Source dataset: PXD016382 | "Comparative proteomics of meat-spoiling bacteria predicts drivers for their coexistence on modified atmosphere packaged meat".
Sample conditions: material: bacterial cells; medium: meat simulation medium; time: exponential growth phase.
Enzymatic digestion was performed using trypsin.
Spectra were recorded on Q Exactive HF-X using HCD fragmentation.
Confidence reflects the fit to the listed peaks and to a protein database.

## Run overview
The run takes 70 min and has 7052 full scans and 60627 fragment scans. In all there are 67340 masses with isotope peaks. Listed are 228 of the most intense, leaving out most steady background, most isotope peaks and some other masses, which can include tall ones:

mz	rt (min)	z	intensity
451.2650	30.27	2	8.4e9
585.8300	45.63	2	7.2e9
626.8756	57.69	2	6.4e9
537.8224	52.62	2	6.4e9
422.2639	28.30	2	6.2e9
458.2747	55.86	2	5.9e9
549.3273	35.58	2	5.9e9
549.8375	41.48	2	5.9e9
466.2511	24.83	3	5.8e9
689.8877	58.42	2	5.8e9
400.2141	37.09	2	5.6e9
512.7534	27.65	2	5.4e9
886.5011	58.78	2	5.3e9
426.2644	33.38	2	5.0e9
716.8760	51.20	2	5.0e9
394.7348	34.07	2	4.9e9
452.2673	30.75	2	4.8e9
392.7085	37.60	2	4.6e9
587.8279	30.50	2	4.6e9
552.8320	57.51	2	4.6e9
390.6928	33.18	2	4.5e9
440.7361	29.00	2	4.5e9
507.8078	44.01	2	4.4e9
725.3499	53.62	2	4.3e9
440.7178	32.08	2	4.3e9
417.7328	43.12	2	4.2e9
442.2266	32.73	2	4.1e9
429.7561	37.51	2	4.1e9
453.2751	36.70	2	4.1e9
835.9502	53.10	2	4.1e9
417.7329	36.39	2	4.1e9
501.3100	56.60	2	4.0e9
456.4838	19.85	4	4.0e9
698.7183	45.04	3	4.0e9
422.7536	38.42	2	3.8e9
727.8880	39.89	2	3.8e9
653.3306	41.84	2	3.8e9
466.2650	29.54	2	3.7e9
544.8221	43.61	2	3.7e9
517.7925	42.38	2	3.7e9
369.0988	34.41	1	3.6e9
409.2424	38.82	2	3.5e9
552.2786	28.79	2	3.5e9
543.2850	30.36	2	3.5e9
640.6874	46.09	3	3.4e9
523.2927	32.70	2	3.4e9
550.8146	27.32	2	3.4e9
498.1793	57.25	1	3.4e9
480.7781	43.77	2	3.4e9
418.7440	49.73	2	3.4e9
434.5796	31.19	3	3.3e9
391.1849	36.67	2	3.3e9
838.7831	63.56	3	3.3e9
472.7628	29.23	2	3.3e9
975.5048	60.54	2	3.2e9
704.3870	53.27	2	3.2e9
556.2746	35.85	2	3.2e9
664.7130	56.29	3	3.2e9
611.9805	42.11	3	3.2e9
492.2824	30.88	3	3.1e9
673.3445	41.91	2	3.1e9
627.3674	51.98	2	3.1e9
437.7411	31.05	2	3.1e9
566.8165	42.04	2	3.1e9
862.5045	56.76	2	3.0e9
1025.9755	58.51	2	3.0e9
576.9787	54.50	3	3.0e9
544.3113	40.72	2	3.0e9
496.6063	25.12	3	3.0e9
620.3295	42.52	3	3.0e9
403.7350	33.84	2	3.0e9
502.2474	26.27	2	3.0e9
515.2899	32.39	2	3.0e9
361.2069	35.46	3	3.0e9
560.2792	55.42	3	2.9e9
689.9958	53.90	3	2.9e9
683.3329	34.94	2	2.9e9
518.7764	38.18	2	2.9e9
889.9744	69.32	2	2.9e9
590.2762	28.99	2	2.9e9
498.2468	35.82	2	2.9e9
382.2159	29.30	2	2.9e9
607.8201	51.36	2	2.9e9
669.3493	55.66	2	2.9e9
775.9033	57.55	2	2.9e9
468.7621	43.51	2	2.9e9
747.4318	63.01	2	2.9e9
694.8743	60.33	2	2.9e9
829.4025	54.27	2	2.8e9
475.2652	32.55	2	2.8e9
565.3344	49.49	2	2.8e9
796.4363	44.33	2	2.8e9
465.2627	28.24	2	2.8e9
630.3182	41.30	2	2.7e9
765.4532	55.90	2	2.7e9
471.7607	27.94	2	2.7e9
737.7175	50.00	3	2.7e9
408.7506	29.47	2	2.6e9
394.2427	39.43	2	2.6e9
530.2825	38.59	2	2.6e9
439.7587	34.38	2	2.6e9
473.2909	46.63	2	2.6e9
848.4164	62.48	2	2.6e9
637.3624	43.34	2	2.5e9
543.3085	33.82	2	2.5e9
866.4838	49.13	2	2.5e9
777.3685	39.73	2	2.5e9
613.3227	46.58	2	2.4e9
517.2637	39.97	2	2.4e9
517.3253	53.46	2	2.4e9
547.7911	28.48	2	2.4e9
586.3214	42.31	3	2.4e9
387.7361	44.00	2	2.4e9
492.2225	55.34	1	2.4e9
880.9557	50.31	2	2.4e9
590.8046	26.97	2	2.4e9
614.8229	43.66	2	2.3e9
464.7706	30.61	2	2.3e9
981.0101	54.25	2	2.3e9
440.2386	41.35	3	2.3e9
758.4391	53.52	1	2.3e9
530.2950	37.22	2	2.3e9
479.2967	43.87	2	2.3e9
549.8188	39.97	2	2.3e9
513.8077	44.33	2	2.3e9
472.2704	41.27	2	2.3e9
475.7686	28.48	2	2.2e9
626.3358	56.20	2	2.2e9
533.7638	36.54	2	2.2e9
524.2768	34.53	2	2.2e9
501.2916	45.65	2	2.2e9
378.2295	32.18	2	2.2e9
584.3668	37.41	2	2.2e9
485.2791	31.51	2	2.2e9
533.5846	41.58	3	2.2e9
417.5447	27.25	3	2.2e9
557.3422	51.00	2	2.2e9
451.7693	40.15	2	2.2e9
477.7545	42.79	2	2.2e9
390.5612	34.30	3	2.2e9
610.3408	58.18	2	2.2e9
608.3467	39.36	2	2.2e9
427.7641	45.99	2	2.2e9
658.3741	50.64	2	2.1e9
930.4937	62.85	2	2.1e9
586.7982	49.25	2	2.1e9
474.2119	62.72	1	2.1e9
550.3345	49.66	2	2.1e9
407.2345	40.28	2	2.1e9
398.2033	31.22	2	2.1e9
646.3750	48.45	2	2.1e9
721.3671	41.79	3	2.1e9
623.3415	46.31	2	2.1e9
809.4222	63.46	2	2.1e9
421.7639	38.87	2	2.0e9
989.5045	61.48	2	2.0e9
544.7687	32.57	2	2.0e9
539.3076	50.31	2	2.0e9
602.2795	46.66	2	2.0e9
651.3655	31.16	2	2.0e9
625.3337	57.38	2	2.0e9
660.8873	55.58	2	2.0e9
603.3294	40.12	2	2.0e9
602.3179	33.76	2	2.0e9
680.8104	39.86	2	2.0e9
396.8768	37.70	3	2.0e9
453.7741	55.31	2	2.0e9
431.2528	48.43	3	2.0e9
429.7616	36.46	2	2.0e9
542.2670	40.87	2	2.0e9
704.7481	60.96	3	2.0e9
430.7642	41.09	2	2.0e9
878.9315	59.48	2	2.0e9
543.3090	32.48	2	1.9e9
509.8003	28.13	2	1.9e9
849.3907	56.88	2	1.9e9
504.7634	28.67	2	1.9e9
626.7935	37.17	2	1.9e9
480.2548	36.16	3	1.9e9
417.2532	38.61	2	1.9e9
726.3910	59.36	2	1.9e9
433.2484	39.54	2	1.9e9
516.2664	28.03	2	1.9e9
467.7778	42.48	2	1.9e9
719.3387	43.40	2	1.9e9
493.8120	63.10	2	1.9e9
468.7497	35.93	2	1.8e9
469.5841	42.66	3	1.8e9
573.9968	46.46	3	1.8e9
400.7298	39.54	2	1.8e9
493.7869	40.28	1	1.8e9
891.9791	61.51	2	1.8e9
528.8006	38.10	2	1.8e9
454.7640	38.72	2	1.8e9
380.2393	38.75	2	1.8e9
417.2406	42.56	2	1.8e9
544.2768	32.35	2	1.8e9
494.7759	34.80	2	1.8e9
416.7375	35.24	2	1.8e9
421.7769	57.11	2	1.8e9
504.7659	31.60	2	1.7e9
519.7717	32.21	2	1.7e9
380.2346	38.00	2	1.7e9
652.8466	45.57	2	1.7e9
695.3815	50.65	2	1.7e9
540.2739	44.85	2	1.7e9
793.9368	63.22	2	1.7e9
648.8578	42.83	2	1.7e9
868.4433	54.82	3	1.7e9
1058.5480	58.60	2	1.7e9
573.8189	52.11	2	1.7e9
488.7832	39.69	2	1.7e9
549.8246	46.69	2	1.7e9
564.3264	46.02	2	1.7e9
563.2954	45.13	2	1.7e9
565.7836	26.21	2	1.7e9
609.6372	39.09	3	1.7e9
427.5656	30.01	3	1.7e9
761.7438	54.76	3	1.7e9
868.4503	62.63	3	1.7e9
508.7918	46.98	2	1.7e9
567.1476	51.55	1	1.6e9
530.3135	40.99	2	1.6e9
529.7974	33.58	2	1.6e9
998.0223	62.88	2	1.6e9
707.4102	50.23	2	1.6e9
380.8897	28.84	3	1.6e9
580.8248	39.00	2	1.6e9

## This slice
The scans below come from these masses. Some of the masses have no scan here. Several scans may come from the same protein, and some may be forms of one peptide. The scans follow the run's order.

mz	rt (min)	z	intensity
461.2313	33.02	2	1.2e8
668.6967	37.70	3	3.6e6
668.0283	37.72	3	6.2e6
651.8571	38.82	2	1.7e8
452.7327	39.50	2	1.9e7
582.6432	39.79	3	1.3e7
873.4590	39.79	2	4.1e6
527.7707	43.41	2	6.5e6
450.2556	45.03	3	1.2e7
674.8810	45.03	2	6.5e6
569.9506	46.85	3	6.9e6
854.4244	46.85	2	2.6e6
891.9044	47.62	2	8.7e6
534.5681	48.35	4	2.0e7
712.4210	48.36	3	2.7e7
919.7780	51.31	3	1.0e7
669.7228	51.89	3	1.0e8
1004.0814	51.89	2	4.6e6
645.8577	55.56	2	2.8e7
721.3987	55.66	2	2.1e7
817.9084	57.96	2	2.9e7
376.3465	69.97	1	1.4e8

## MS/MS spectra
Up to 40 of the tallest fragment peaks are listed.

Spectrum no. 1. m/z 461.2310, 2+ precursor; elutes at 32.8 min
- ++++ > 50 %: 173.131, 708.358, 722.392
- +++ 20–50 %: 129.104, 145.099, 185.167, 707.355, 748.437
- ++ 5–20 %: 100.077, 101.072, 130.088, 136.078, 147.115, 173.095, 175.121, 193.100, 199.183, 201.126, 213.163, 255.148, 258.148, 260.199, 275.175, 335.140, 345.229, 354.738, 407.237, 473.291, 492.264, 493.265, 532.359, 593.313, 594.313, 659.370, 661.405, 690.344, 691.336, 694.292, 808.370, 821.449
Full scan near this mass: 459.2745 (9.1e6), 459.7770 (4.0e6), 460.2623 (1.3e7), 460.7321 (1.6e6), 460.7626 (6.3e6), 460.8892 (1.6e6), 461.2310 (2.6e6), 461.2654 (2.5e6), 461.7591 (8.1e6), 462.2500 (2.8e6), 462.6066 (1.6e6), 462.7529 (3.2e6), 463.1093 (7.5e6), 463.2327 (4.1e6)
Potential peptides: {"M[+15.9949]NWQAVR picked at isotope +1": 0.70}
Source protein: Ribosomal protein L11 methyltransferase (prmA, A0AB35G0N4), if the peptide is right
Explained peaks: immonium Q = 101.07; y1+ = 175.12; y3+ = 345.23; y4+ = 473.29; y5+ = 659.37

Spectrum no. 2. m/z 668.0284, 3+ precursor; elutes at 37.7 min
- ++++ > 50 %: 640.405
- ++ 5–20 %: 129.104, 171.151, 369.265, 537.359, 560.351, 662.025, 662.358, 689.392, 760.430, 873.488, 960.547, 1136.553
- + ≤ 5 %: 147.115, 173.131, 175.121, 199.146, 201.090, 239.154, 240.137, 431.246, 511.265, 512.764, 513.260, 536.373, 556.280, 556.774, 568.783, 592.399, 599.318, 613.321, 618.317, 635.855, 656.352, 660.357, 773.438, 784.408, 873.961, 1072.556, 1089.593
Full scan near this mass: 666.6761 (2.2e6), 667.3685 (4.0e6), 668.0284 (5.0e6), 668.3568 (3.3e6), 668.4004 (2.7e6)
Potential peptides: {"QKAEDKAAAESLAEAQTLK": 0.90}
Source protein: Large ribosomal subunit protein bL9 (rplI, A0AB35G1X6)
Explained peaks: y1-H2O+ = 129.10; y1+ = 147.12; b2-H2O+ = 239.15; b2-NH3+ = 240.14; b10-H2O++ = 512.76; b10-NH3++ = 513.26; b11-H2O++ = 556.28; b11-NH3++ = 556.77; y5+ = 560.35; precursor-H2O+++ = 662.03; precursor-NH3+++ = 662.36; y6+ = 689.39; y7+ = 760.43; y9+ = 960.55; y10-NH3+ = 1072.56; y10+ = 1089.59
Likely also present: VVDTM[+15.9949]ITQHFK/2 at m/z 667.85, with b2+ = 199.15; y3+ = 431.25; y5+ = 660.36; y6+ = 773.44; y9+ = 1136.55

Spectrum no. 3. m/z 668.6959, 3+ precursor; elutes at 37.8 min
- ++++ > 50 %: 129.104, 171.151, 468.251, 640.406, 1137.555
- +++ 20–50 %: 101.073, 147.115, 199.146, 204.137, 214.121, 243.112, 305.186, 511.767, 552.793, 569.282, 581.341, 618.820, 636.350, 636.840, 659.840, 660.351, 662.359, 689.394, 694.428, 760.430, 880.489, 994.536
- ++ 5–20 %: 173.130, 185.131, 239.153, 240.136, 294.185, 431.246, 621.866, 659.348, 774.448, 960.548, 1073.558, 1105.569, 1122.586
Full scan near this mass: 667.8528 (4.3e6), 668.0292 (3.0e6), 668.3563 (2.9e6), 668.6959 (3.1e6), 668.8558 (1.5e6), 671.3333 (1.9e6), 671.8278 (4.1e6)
Potential peptides: {"QKAEDKAAAESLAEAQTLK picked at isotope +2": 0.60}
Source protein: Large ribosomal subunit protein bL9 (rplI, A0AB35G1X6), if the peptide is right
Explained peaks: a1+ = 101.07; y1-H2O+ = 129.10; y1+ = 147.12; b2-H2O+ = 239.15; b2-NH3+ = 240.14; y6+ = 689.39; y7+ = 760.43; y9+ = 960.55

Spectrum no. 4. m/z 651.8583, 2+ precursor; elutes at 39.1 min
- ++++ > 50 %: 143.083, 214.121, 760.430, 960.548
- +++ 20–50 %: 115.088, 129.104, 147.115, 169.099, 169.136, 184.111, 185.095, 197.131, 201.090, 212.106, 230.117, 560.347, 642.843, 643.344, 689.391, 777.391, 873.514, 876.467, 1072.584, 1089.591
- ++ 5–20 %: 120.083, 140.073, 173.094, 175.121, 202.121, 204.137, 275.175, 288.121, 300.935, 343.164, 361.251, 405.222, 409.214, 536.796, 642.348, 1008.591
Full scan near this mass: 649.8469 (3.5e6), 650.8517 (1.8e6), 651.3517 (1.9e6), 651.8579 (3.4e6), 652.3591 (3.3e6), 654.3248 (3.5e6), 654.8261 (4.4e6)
Against scan 2, this peptide measures about 699.36 Da lighter. Recurring here: scan 2's y1+, y5+, y6+, y7+, y9+ and y10+.
Potential peptides: {"AAAESLAEAQTLK": 0.99}
Source protein: Large ribosomal subunit protein bL9 (rplI, A0AB35G1X6)
Explained peaks: a2+ = 115.09; y1-H2O+ = 129.10; b2+ = 143.08; y1+ = 147.12; internal AE-CO = 173.09; internal AE = 201.09; internal QT-CO = 202.12; internal QT-H2O = 212.11; b3+ = 214.12; internal QT = 230.12; internal AES = 288.12; b4+ = 343.16; y3+ = 361.25; y5+ = 560.35; precursor-NH3++ = 643.34; y6+ = 689.39; y7+ = 760.43; y8+ = 873.51; y9+ = 960.55; y10+ = 1089.59

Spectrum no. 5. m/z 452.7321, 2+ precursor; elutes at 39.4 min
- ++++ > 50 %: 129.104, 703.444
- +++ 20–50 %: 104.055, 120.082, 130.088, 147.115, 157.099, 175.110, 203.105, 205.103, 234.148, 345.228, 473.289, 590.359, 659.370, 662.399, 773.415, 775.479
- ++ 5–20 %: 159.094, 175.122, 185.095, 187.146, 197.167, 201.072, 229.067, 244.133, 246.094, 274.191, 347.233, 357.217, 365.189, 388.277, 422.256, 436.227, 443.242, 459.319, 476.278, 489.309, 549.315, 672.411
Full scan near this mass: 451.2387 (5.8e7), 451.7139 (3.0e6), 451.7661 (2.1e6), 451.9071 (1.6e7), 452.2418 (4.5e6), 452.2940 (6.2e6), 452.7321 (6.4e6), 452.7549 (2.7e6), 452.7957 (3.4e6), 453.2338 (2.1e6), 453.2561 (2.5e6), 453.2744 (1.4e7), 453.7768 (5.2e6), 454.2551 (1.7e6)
Potential peptides: {"MNWQAVR": 0.99}
Source protein: Ribosomal protein L11 methyltransferase (prmA, A0AB35G0N4)
Explained peaks: immonium M = 104.06; immonium W = 159.09; y1+ = 175.12; b2-NH3+ = 229.07; b2+ = 246.09; y2+ = 274.19; y3+ = 345.23; y4+ = 473.29; y5+ = 659.37; y6+ = 773.42
Likely also present: KLLLAMSK/2 at m/z 452.30, with y1+ = 147.12; y2+ = 234.15; y3+ = 365.19; y4+ = 436.23; y5+ = 549.32; y6+ = 662.40; y7+ = 775.48

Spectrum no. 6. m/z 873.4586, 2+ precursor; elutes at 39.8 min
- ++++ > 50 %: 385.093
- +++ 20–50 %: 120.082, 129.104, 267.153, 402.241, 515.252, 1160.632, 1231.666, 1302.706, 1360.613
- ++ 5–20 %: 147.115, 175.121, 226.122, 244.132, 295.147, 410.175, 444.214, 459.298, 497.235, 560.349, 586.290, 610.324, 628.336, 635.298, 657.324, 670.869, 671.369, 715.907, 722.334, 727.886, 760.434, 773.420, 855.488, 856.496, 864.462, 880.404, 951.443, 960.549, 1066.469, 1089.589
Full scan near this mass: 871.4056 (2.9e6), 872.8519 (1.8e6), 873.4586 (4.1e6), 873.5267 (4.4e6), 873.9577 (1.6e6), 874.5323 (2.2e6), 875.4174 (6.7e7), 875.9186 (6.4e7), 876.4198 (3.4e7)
Relative to scan 2, the neutral mass is about 256.16 Da lighter. Recurring here: that scan's y1+, y5+, y7+, y9+ and y10+.
Potential peptides: {"AEDKAAAESLAEAQTLK": 0.99}
Source protein: Large ribosomal subunit protein bL9 (rplI, A0AB35G1X6)
Explained peaks: y1-H2O+ = 129.10; y1+ = 147.12; b4+ = 444.21; b5+ = 515.25; y5+ = 560.35; b6+ = 586.29; b7+ = 657.32; y14++ = 715.91; y7+ = 760.43; y15++ = 773.42; y8-NH3+ = 856.50; precursor-H2O++ = 864.46; y9+ = 960.55; y10+ = 1089.59; y11+ = 1160.63; y12+ = 1231.67; y13+ = 1302.71

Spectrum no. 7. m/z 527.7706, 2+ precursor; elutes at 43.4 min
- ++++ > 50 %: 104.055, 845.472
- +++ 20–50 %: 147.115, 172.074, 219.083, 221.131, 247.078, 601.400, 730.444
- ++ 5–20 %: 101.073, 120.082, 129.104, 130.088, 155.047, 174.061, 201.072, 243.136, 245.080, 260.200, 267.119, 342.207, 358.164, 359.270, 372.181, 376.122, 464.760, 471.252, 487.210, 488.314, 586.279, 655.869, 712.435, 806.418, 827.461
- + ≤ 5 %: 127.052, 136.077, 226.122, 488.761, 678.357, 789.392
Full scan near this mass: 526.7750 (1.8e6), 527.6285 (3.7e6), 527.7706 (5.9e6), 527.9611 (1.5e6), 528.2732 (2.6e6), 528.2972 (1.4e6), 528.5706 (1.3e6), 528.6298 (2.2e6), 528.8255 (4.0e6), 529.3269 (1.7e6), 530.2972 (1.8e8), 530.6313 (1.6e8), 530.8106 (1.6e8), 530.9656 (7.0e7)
Potential peptides: {"TFQMADTLK": 0.99}
Source protein: ABC transporter permease (KIJ12_07250, A0A9Q3SYH3)
Explained peaks: immonium M = 104.06; immonium F = 120.08; y1-H2O+ = 129.10; y1-NH3+ = 130.09; y1+ = 147.12; a2+ = 221.13; y2+ = 260.20; y6+ = 678.36; y7-NH3+ = 789.39; y7+ = 806.42

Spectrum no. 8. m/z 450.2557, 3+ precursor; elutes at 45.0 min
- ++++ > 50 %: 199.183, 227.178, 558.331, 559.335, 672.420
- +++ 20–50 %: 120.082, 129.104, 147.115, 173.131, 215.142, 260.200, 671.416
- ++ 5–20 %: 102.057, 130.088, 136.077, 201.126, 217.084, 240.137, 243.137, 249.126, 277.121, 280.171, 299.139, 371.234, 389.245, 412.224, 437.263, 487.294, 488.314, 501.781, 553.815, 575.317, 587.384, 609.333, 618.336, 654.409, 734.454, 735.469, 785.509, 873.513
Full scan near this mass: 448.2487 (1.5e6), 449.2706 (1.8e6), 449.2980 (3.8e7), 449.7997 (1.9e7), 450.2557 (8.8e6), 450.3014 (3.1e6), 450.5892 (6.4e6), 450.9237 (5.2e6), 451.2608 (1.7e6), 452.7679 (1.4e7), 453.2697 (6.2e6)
Potential peptides: {"IEDEKFVVELK": 0.99}
Source protein: Large ribosomal subunit protein bL9 (rplI, A0AB35G1X6)
Explained peaks: immonium E = 102.06; immonium F = 120.08; y1-H2O+ = 129.10; y1-NH3+ = 130.09; y1+ = 147.12; a2+ = 215.14; b2+ = 243.14; y2+ = 260.20; y3-H2O+ = 371.23; y3+ = 389.25; y8-H2O++ = 487.29; y4+ = 488.31; y9++ = 553.82; y5+ = 587.38; y10-H2O++ = 609.33; y10++ = 618.34; y6+ = 734.45

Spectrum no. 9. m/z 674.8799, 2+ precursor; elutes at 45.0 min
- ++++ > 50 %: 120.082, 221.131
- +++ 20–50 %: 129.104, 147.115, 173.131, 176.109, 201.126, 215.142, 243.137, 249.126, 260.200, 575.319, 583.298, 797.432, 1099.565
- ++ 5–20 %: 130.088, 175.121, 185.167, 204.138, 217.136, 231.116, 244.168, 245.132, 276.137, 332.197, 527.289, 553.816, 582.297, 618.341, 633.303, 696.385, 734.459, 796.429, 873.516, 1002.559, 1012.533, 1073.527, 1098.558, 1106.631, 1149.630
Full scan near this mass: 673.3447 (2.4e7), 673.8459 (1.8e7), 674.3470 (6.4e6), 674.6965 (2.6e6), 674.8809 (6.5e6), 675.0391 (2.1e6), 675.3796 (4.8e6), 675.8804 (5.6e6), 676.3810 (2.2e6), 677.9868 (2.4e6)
Same neutral mass as scan 8, at another charge and at about the same time. Shared peaks include that scan's b2+, y1+, y2+, y6+, y9++ and y10++.
Potential peptides: {"IEDEKFVVELK": 0.99}
Source protein: Large ribosomal subunit protein bL9 (rplI, A0AB35G1X6)
Explained peaks: immonium F = 120.08; y1-H2O+ = 129.10; y1-NH3+ = 130.09; y1+ = 147.12; a2+ = 215.14; b2+ = 243.14; y2+ = 260.20; y9++ = 553.82; y10++ = 618.34; y6+ = 734.46; y9+ = 1106.63

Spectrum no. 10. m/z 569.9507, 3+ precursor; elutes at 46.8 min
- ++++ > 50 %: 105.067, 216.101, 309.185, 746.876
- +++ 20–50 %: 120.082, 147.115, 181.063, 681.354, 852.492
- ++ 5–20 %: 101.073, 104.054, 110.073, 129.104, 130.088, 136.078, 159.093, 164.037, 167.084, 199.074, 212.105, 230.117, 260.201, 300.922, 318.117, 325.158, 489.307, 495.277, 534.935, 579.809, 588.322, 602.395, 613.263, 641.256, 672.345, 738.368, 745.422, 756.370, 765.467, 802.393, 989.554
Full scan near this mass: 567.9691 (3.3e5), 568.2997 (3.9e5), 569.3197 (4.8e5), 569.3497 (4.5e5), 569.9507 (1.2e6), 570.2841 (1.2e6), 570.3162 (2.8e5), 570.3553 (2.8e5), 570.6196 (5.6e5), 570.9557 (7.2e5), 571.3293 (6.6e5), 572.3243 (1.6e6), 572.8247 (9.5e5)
Potential peptides: {"SQMGEWHSYITQIK": 0.99}
Source protein: Ribosomal protein L11 methyltransferase (prmA, A0AB35G0N4)
Explained peaks: immonium Q = 101.07; immonium M = 104.05; immonium H = 110.07; y1-H2O+ = 129.10; y1-NH3+ = 130.09; immonium Y = 136.08; y1+ = 147.12; immonium W = 159.09; b2-NH3+ = 199.07; internal TQ-H2O = 212.11; b2+ = 216.10; internal TQ = 230.12; y2+ = 260.20; internal MGE = 318.12; y4+ = 489.31; y8++ = 495.28; y9-NH3++ = 579.81; y9++ = 588.32; y5+ = 602.40; y11-H2O++ = 672.35; y11++ = 681.35; y12-NH3++ = 738.37; y12++ = 746.88; y6+ = 765.47; y13-NH3++ = 802.39; y7+ = 852.49; y8+ = 989.55

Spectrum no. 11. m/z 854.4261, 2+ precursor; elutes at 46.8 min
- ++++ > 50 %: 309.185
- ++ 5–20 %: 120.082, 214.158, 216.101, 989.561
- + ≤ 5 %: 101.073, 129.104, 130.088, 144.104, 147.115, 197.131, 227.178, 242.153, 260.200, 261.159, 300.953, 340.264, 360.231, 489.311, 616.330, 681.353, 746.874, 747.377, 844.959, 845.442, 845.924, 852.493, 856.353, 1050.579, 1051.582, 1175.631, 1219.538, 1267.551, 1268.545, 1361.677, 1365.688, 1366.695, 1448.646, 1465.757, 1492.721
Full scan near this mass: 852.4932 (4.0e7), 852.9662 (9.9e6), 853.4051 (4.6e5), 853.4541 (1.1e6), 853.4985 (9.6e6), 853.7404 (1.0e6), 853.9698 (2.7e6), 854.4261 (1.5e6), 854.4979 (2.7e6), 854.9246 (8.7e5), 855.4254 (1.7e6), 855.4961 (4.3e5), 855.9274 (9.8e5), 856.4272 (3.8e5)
The same neutral mass as scan 10, in a different charge state and at about the same time. Shared peaks include scan 10's b2+, y1+, y2+, y4+, y7+, y8+, y11++ and y12++.
Potential peptides: {"SQMGEWHSYITQIK": 0.99}
Source protein: Ribosomal protein L11 methyltransferase (prmA, A0AB35G0N4)
Explained peaks: immonium Q = 101.07; y1-H2O+ = 129.10; y1-NH3+ = 130.09; y1+ = 147.12; b2+ = 216.10; y2+ = 260.20; y4+ = 489.31; y11++ = 681.35; y12++ = 746.87; y12++ isotope = 747.38; y7+ = 852.49; b7+ = 856.35; y8+ = 989.56; y9+ = 1175.63; b10+ = 1219.54; b12+ = 1448.65

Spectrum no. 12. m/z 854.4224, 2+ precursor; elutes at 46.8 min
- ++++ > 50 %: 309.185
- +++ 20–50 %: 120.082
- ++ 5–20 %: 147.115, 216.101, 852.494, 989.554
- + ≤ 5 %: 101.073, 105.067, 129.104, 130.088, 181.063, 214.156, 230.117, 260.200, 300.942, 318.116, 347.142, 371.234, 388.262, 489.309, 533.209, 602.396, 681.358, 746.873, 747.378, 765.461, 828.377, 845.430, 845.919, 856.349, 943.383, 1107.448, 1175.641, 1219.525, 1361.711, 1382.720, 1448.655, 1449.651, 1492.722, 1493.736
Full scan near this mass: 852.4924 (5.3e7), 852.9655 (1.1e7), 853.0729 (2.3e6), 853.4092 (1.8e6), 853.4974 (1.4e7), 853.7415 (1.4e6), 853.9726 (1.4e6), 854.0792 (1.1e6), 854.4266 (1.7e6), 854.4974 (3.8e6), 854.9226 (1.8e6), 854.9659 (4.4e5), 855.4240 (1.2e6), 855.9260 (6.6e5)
Same neutral mass as scan 10, at another charge and at about the same time. The peaks in common include scan 10's y2+, y4+, y5+, y6+, y7+, y8+, y11++ and y12++.
Potential peptides: {"SQMGEWHSYITQIK": 0.99}
Source protein: Ribosomal protein L11 methyltransferase (prmA, A0AB35G0N4)
Explained peaks: immonium Q = 101.07; y1-H2O+ = 129.10; y1-NH3+ = 130.09; y1+ = 147.12; b2+ = 216.10; y2+ = 260.20; internal MGE = 318.12; b3+ = 347.14; y3-NH3+ = 371.23; y3+ = 388.26; y4+ = 489.31; b5+ = 533.21; y5+ = 602.40; y11++ = 681.36; y12++ = 746.87; y12++ isotope = 747.38; y6+ = 765.46; precursor-H2O++ = 845.43; precursor-NH3++ = 845.92; y7+ = 852.49; b7+ = 856.35; b8+ = 943.38; y8+ = 989.55; y9+ = 1175.64; b10+ = 1219.53; y11+ = 1361.71; b12+ = 1448.66; b12+ isotope = 1449.65; y12+ = 1492.72; y12+ isotope = 1493.74

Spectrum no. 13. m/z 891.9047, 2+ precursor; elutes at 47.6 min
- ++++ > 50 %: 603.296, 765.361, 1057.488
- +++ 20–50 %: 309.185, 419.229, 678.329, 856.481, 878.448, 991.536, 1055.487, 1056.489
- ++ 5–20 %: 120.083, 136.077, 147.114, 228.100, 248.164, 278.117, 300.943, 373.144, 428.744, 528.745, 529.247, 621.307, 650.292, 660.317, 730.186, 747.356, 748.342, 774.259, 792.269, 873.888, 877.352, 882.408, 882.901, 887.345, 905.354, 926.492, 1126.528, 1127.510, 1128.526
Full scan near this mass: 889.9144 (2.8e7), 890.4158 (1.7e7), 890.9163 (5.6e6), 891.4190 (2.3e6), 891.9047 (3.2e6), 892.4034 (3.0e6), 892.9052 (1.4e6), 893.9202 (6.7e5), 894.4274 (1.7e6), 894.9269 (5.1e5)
Potential peptides: no reliable match

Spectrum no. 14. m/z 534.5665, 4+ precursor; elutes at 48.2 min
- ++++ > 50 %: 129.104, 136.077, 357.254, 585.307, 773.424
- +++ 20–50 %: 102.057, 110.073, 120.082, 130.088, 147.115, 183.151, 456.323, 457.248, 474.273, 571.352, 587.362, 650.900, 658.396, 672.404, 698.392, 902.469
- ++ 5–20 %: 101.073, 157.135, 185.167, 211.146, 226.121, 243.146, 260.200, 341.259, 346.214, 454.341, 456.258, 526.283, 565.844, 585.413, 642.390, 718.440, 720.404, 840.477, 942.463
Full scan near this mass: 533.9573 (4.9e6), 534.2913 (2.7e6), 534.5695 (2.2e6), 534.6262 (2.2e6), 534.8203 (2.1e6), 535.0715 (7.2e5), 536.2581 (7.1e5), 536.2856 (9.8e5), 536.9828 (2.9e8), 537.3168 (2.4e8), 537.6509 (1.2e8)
Potential peptides: {"KLVLNQPIHSLGYTDVPLK": 0.99}
Source protein: Large ribosomal subunit protein bL9 (rplI, A0AB35G1X6)
Explained peaks: immonium Q = 101.07; immonium H = 110.07; y1-H2O+ = 129.10; y1-NH3+ = 130.09; immonium Y = 136.08; y1+ = 147.12; y2+ = 260.20; b3+ = 341.26; y3+ = 357.25; b4+ = 454.34; y4+ = 456.32; b10++ = 565.84; y5+ = 571.35; b12-NH3++ = 642.39; b12++ = 650.90; y6+ = 672.40; y13++ = 720.40; b15++ = 840.48
Likely also present: NKLNDLEDALQQAK/3 at m/z 533.96, with b2+ = 243.15; y3+ = 346.21; y4+ = 474.27; b5+ = 585.31; y5+ = 587.36; y6+ = 658.40; b6+ = 698.39; y7+ = 773.42; y8+ = 902.47; b8+ = 942.46

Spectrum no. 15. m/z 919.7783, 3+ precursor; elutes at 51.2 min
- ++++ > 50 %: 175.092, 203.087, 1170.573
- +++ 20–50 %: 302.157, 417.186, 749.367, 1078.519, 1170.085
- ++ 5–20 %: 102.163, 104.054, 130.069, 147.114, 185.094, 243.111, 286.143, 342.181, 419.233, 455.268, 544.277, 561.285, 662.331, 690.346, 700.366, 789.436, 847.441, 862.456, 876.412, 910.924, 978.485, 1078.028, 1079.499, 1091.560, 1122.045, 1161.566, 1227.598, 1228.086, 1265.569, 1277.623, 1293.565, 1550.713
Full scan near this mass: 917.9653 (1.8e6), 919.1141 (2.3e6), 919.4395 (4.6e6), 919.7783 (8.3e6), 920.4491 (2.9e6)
Potential peptides: {"MAVDPSPATVHVSGISQSDWENNWK picked at isotope +2": 0.90}
Source protein: Ribosomal protein L11 methyltransferase (prmA, A0AB35G0N4)
Explained peaks: immonium M = 104.05; y1+ = 147.11; a2+ = 175.09; internal PS = 185.09; b2+ = 203.09; internal AVD = 286.14; b3+ = 302.16; b4+ = 417.19; y4+ = 561.29; y6+ = 876.41; y19++ = 1078.03; y21-NH3++ = 1161.57; y10+ = 1293.57; y13+ = 1550.71

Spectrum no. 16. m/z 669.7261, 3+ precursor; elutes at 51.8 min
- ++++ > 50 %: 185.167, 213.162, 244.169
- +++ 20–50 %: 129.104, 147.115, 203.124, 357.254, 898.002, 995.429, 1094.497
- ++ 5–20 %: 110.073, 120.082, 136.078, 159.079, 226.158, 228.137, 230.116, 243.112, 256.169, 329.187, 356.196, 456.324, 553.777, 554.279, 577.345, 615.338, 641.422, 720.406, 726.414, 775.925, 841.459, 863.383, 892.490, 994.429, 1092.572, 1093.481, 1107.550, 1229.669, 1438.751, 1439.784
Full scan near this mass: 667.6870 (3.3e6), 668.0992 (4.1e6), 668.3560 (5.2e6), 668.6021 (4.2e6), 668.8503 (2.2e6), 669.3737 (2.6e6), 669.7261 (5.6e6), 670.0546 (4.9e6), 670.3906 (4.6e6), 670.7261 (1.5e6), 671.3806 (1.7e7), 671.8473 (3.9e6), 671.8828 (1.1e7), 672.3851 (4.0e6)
Relative to scan 14, this peptide measures about 128.08 Da lighter. Shared peaks include scan 14's y1+, y3+, y4+ and y13++.
Potential peptides: {"LVLNQPIHSLGYTDVPLK": 0.95}
Source protein: Large ribosomal subunit protein bL9 (rplI, A0AB35G1X6)
Explained peaks: immonium H = 110.07; y1-H2O+ = 129.10; immonium Y = 136.08; y1+ = 147.12; a2+ = 185.17; b2+ = 213.16; internal LN = 228.14; internal NQ = 243.11; internal LNQ = 356.20; y3+ = 357.25; y4+ = 456.32; y11++ = 615.34; y13++ = 720.41; y14-NH3++ = 775.93; y15++ = 841.46; y8+ = 892.49; y16++ = 898.00; y11+ = 1229.67

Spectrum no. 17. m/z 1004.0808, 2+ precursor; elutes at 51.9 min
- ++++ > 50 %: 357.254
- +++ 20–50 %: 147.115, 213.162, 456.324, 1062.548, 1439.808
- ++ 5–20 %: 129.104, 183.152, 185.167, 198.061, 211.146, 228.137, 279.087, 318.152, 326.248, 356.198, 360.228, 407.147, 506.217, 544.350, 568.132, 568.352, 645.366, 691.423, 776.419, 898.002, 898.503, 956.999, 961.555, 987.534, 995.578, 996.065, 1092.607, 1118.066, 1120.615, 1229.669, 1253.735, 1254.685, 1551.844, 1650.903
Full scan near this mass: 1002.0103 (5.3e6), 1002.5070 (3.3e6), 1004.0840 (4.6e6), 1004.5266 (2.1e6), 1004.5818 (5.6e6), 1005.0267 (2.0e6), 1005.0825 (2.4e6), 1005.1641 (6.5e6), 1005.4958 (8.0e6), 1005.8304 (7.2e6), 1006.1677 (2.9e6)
The same neutral mass as scan 16, at another charge and at about the same time. Recurring here: that scan's b2+, y1+, y3+, y4+, y11+ and y16++.
Potential peptides: {"LVLNQPIHSLGYTDVPLK": 0.90}
Source protein: Large ribosomal subunit protein bL9 (rplI, A0AB35G1X6)
Explained peaks: y1-H2O+ = 129.10; y1+ = 147.12; internal PI-CO = 183.15; a2+ = 185.17; internal PI = 211.15; b2+ = 213.16; internal LN = 228.14; b3+ = 326.25; internal LNQ = 356.20; y3+ = 357.25; y4+ = 456.32; b5+ = 568.35; b14++ = 776.42; y16++ = 898.00; y16++ isotope = 898.50; y10+ = 1092.61; y11+ = 1229.67; y13+ = 1439.81; b14+ = 1551.84; b15+ = 1650.90

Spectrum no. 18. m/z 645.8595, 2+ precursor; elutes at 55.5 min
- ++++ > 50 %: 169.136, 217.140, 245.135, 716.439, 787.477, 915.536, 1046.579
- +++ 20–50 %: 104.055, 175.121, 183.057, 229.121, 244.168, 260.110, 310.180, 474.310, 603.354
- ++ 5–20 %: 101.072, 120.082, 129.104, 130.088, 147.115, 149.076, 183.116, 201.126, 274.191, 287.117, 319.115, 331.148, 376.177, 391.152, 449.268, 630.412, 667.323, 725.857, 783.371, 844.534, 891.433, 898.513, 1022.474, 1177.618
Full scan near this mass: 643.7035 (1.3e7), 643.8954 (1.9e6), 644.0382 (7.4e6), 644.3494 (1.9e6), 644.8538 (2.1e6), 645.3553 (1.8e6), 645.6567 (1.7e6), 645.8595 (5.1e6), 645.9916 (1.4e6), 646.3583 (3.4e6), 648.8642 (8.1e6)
Potential peptides: {"LMMQALETVVR": 0.99}
Source protein: Ribosomal protein L11 methyltransferase (prmA, A0AB35G0N4)
Explained peaks: immonium Q = 101.07; immonium M = 104.06; y1+ = 175.12; internal TV-H2O = 183.12; internal TV = 201.13; a2+ = 217.14; b2+ = 245.14; internal MQ = 260.11; y2+ = 274.19; internal MQA = 331.15; b3+ = 376.18; internal MMQ = 391.15; y8-H2O++ = 449.27; y4+ = 474.31; y5+ = 603.35; y6+ = 716.44; y7+ = 787.48; y8-NH3+ = 898.51; y8+ = 915.54; y9+ = 1046.58; y10+ = 1177.62

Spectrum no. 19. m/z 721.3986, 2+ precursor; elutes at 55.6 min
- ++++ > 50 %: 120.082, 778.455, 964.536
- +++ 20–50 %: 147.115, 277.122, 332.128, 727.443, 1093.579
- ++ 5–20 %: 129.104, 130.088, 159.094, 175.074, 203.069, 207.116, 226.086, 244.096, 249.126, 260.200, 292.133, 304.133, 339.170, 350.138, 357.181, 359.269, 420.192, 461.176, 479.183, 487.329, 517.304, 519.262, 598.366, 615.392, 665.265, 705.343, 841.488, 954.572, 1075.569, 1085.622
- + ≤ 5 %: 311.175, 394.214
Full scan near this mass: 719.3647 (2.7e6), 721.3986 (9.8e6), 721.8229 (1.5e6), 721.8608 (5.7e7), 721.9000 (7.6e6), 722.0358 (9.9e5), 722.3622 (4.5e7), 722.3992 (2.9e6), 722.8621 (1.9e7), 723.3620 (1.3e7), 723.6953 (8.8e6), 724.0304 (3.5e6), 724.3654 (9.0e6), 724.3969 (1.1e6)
Potential peptides: {"ENLMLNPIAADIK": 0.99}
Source protein: Ribosomal protein L11 methyltransferase (prmA, A0AB35G0N4)
Explained peaks: y1-H2O+ = 129.10; y1-NH3+ = 130.09; y1+ = 147.12; b2-H2O+ = 226.09; b2+ = 244.10; y2+ = 260.20; b3-H2O+ = 339.17; b3+ = 357.18; y5+ = 517.30; y7+ = 727.44; y8+ = 841.49; y9+ = 954.57; y10+ = 1085.62

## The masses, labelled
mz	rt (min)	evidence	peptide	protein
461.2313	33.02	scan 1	M[+15.9949]NWQAVR picked at isotope +1 (uncertain)	prmA, if the peptide is right
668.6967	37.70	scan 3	QKAEDKAAAESLAEAQTLK picked at isotope +2 (uncertain)	rplI, if the peptide is right
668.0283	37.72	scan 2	QKAEDKAAAESLAEAQTLK	rplI
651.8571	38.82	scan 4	AAAESLAEAQTLK	rplI
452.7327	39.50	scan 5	MNWQAVR	prmA
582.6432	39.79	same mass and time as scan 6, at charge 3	AEDKAAAESLAEAQTLK	rplI
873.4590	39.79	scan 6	AEDKAAAESLAEAQTLK	rplI
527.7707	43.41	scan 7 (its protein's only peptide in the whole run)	TFQMADTLK	ABC transporter permease (A0A9Q3SYH3) (rests on one peptide)
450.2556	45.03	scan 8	IEDEKFVVELK	rplI
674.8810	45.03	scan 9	IEDEKFVVELK	rplI
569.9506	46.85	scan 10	SQMGEWHSYITQIK	prmA
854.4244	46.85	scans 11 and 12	SQMGEWHSYITQIK	prmA
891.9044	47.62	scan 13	no label	-
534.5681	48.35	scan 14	KLVLNQPIHSLGYTDVPLK	rplI
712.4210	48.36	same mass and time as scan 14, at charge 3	KLVLNQPIHSLGYTDVPLK	rplI
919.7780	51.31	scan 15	MAVDPSPATVHVSGISQSDWENNWK picked at isotope +2	prmA
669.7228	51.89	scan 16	LVLNQPIHSLGYTDVPLK	rplI
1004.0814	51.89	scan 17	LVLNQPIHSLGYTDVPLK	rplI
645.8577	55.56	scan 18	LMMQALETVVR	prmA
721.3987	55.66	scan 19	ENLMLNPIAADIK	prmA
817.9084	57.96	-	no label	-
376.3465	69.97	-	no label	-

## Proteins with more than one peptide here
- Scans 2, 4, 6, 8, 9, 14, 16 and 17: 6 peptides of Large ribosomal subunit protein bL9 (rplI, A0AB35G1X6). These scans cover residues 51-69, 72-82 and 116-134 of its 150 residues. Scan 3 may belong here too.
- Scans 5, 10, 11, 12, 15, 18 and 19: 5 peptides of Ribosomal protein L11 methyltransferase (prmA, A0AB35G0N4). These scans cover residues 1-7, 67-91, 140-150, 192-204 and 276-289 of its 291 residues. Scan 1 may belong here too.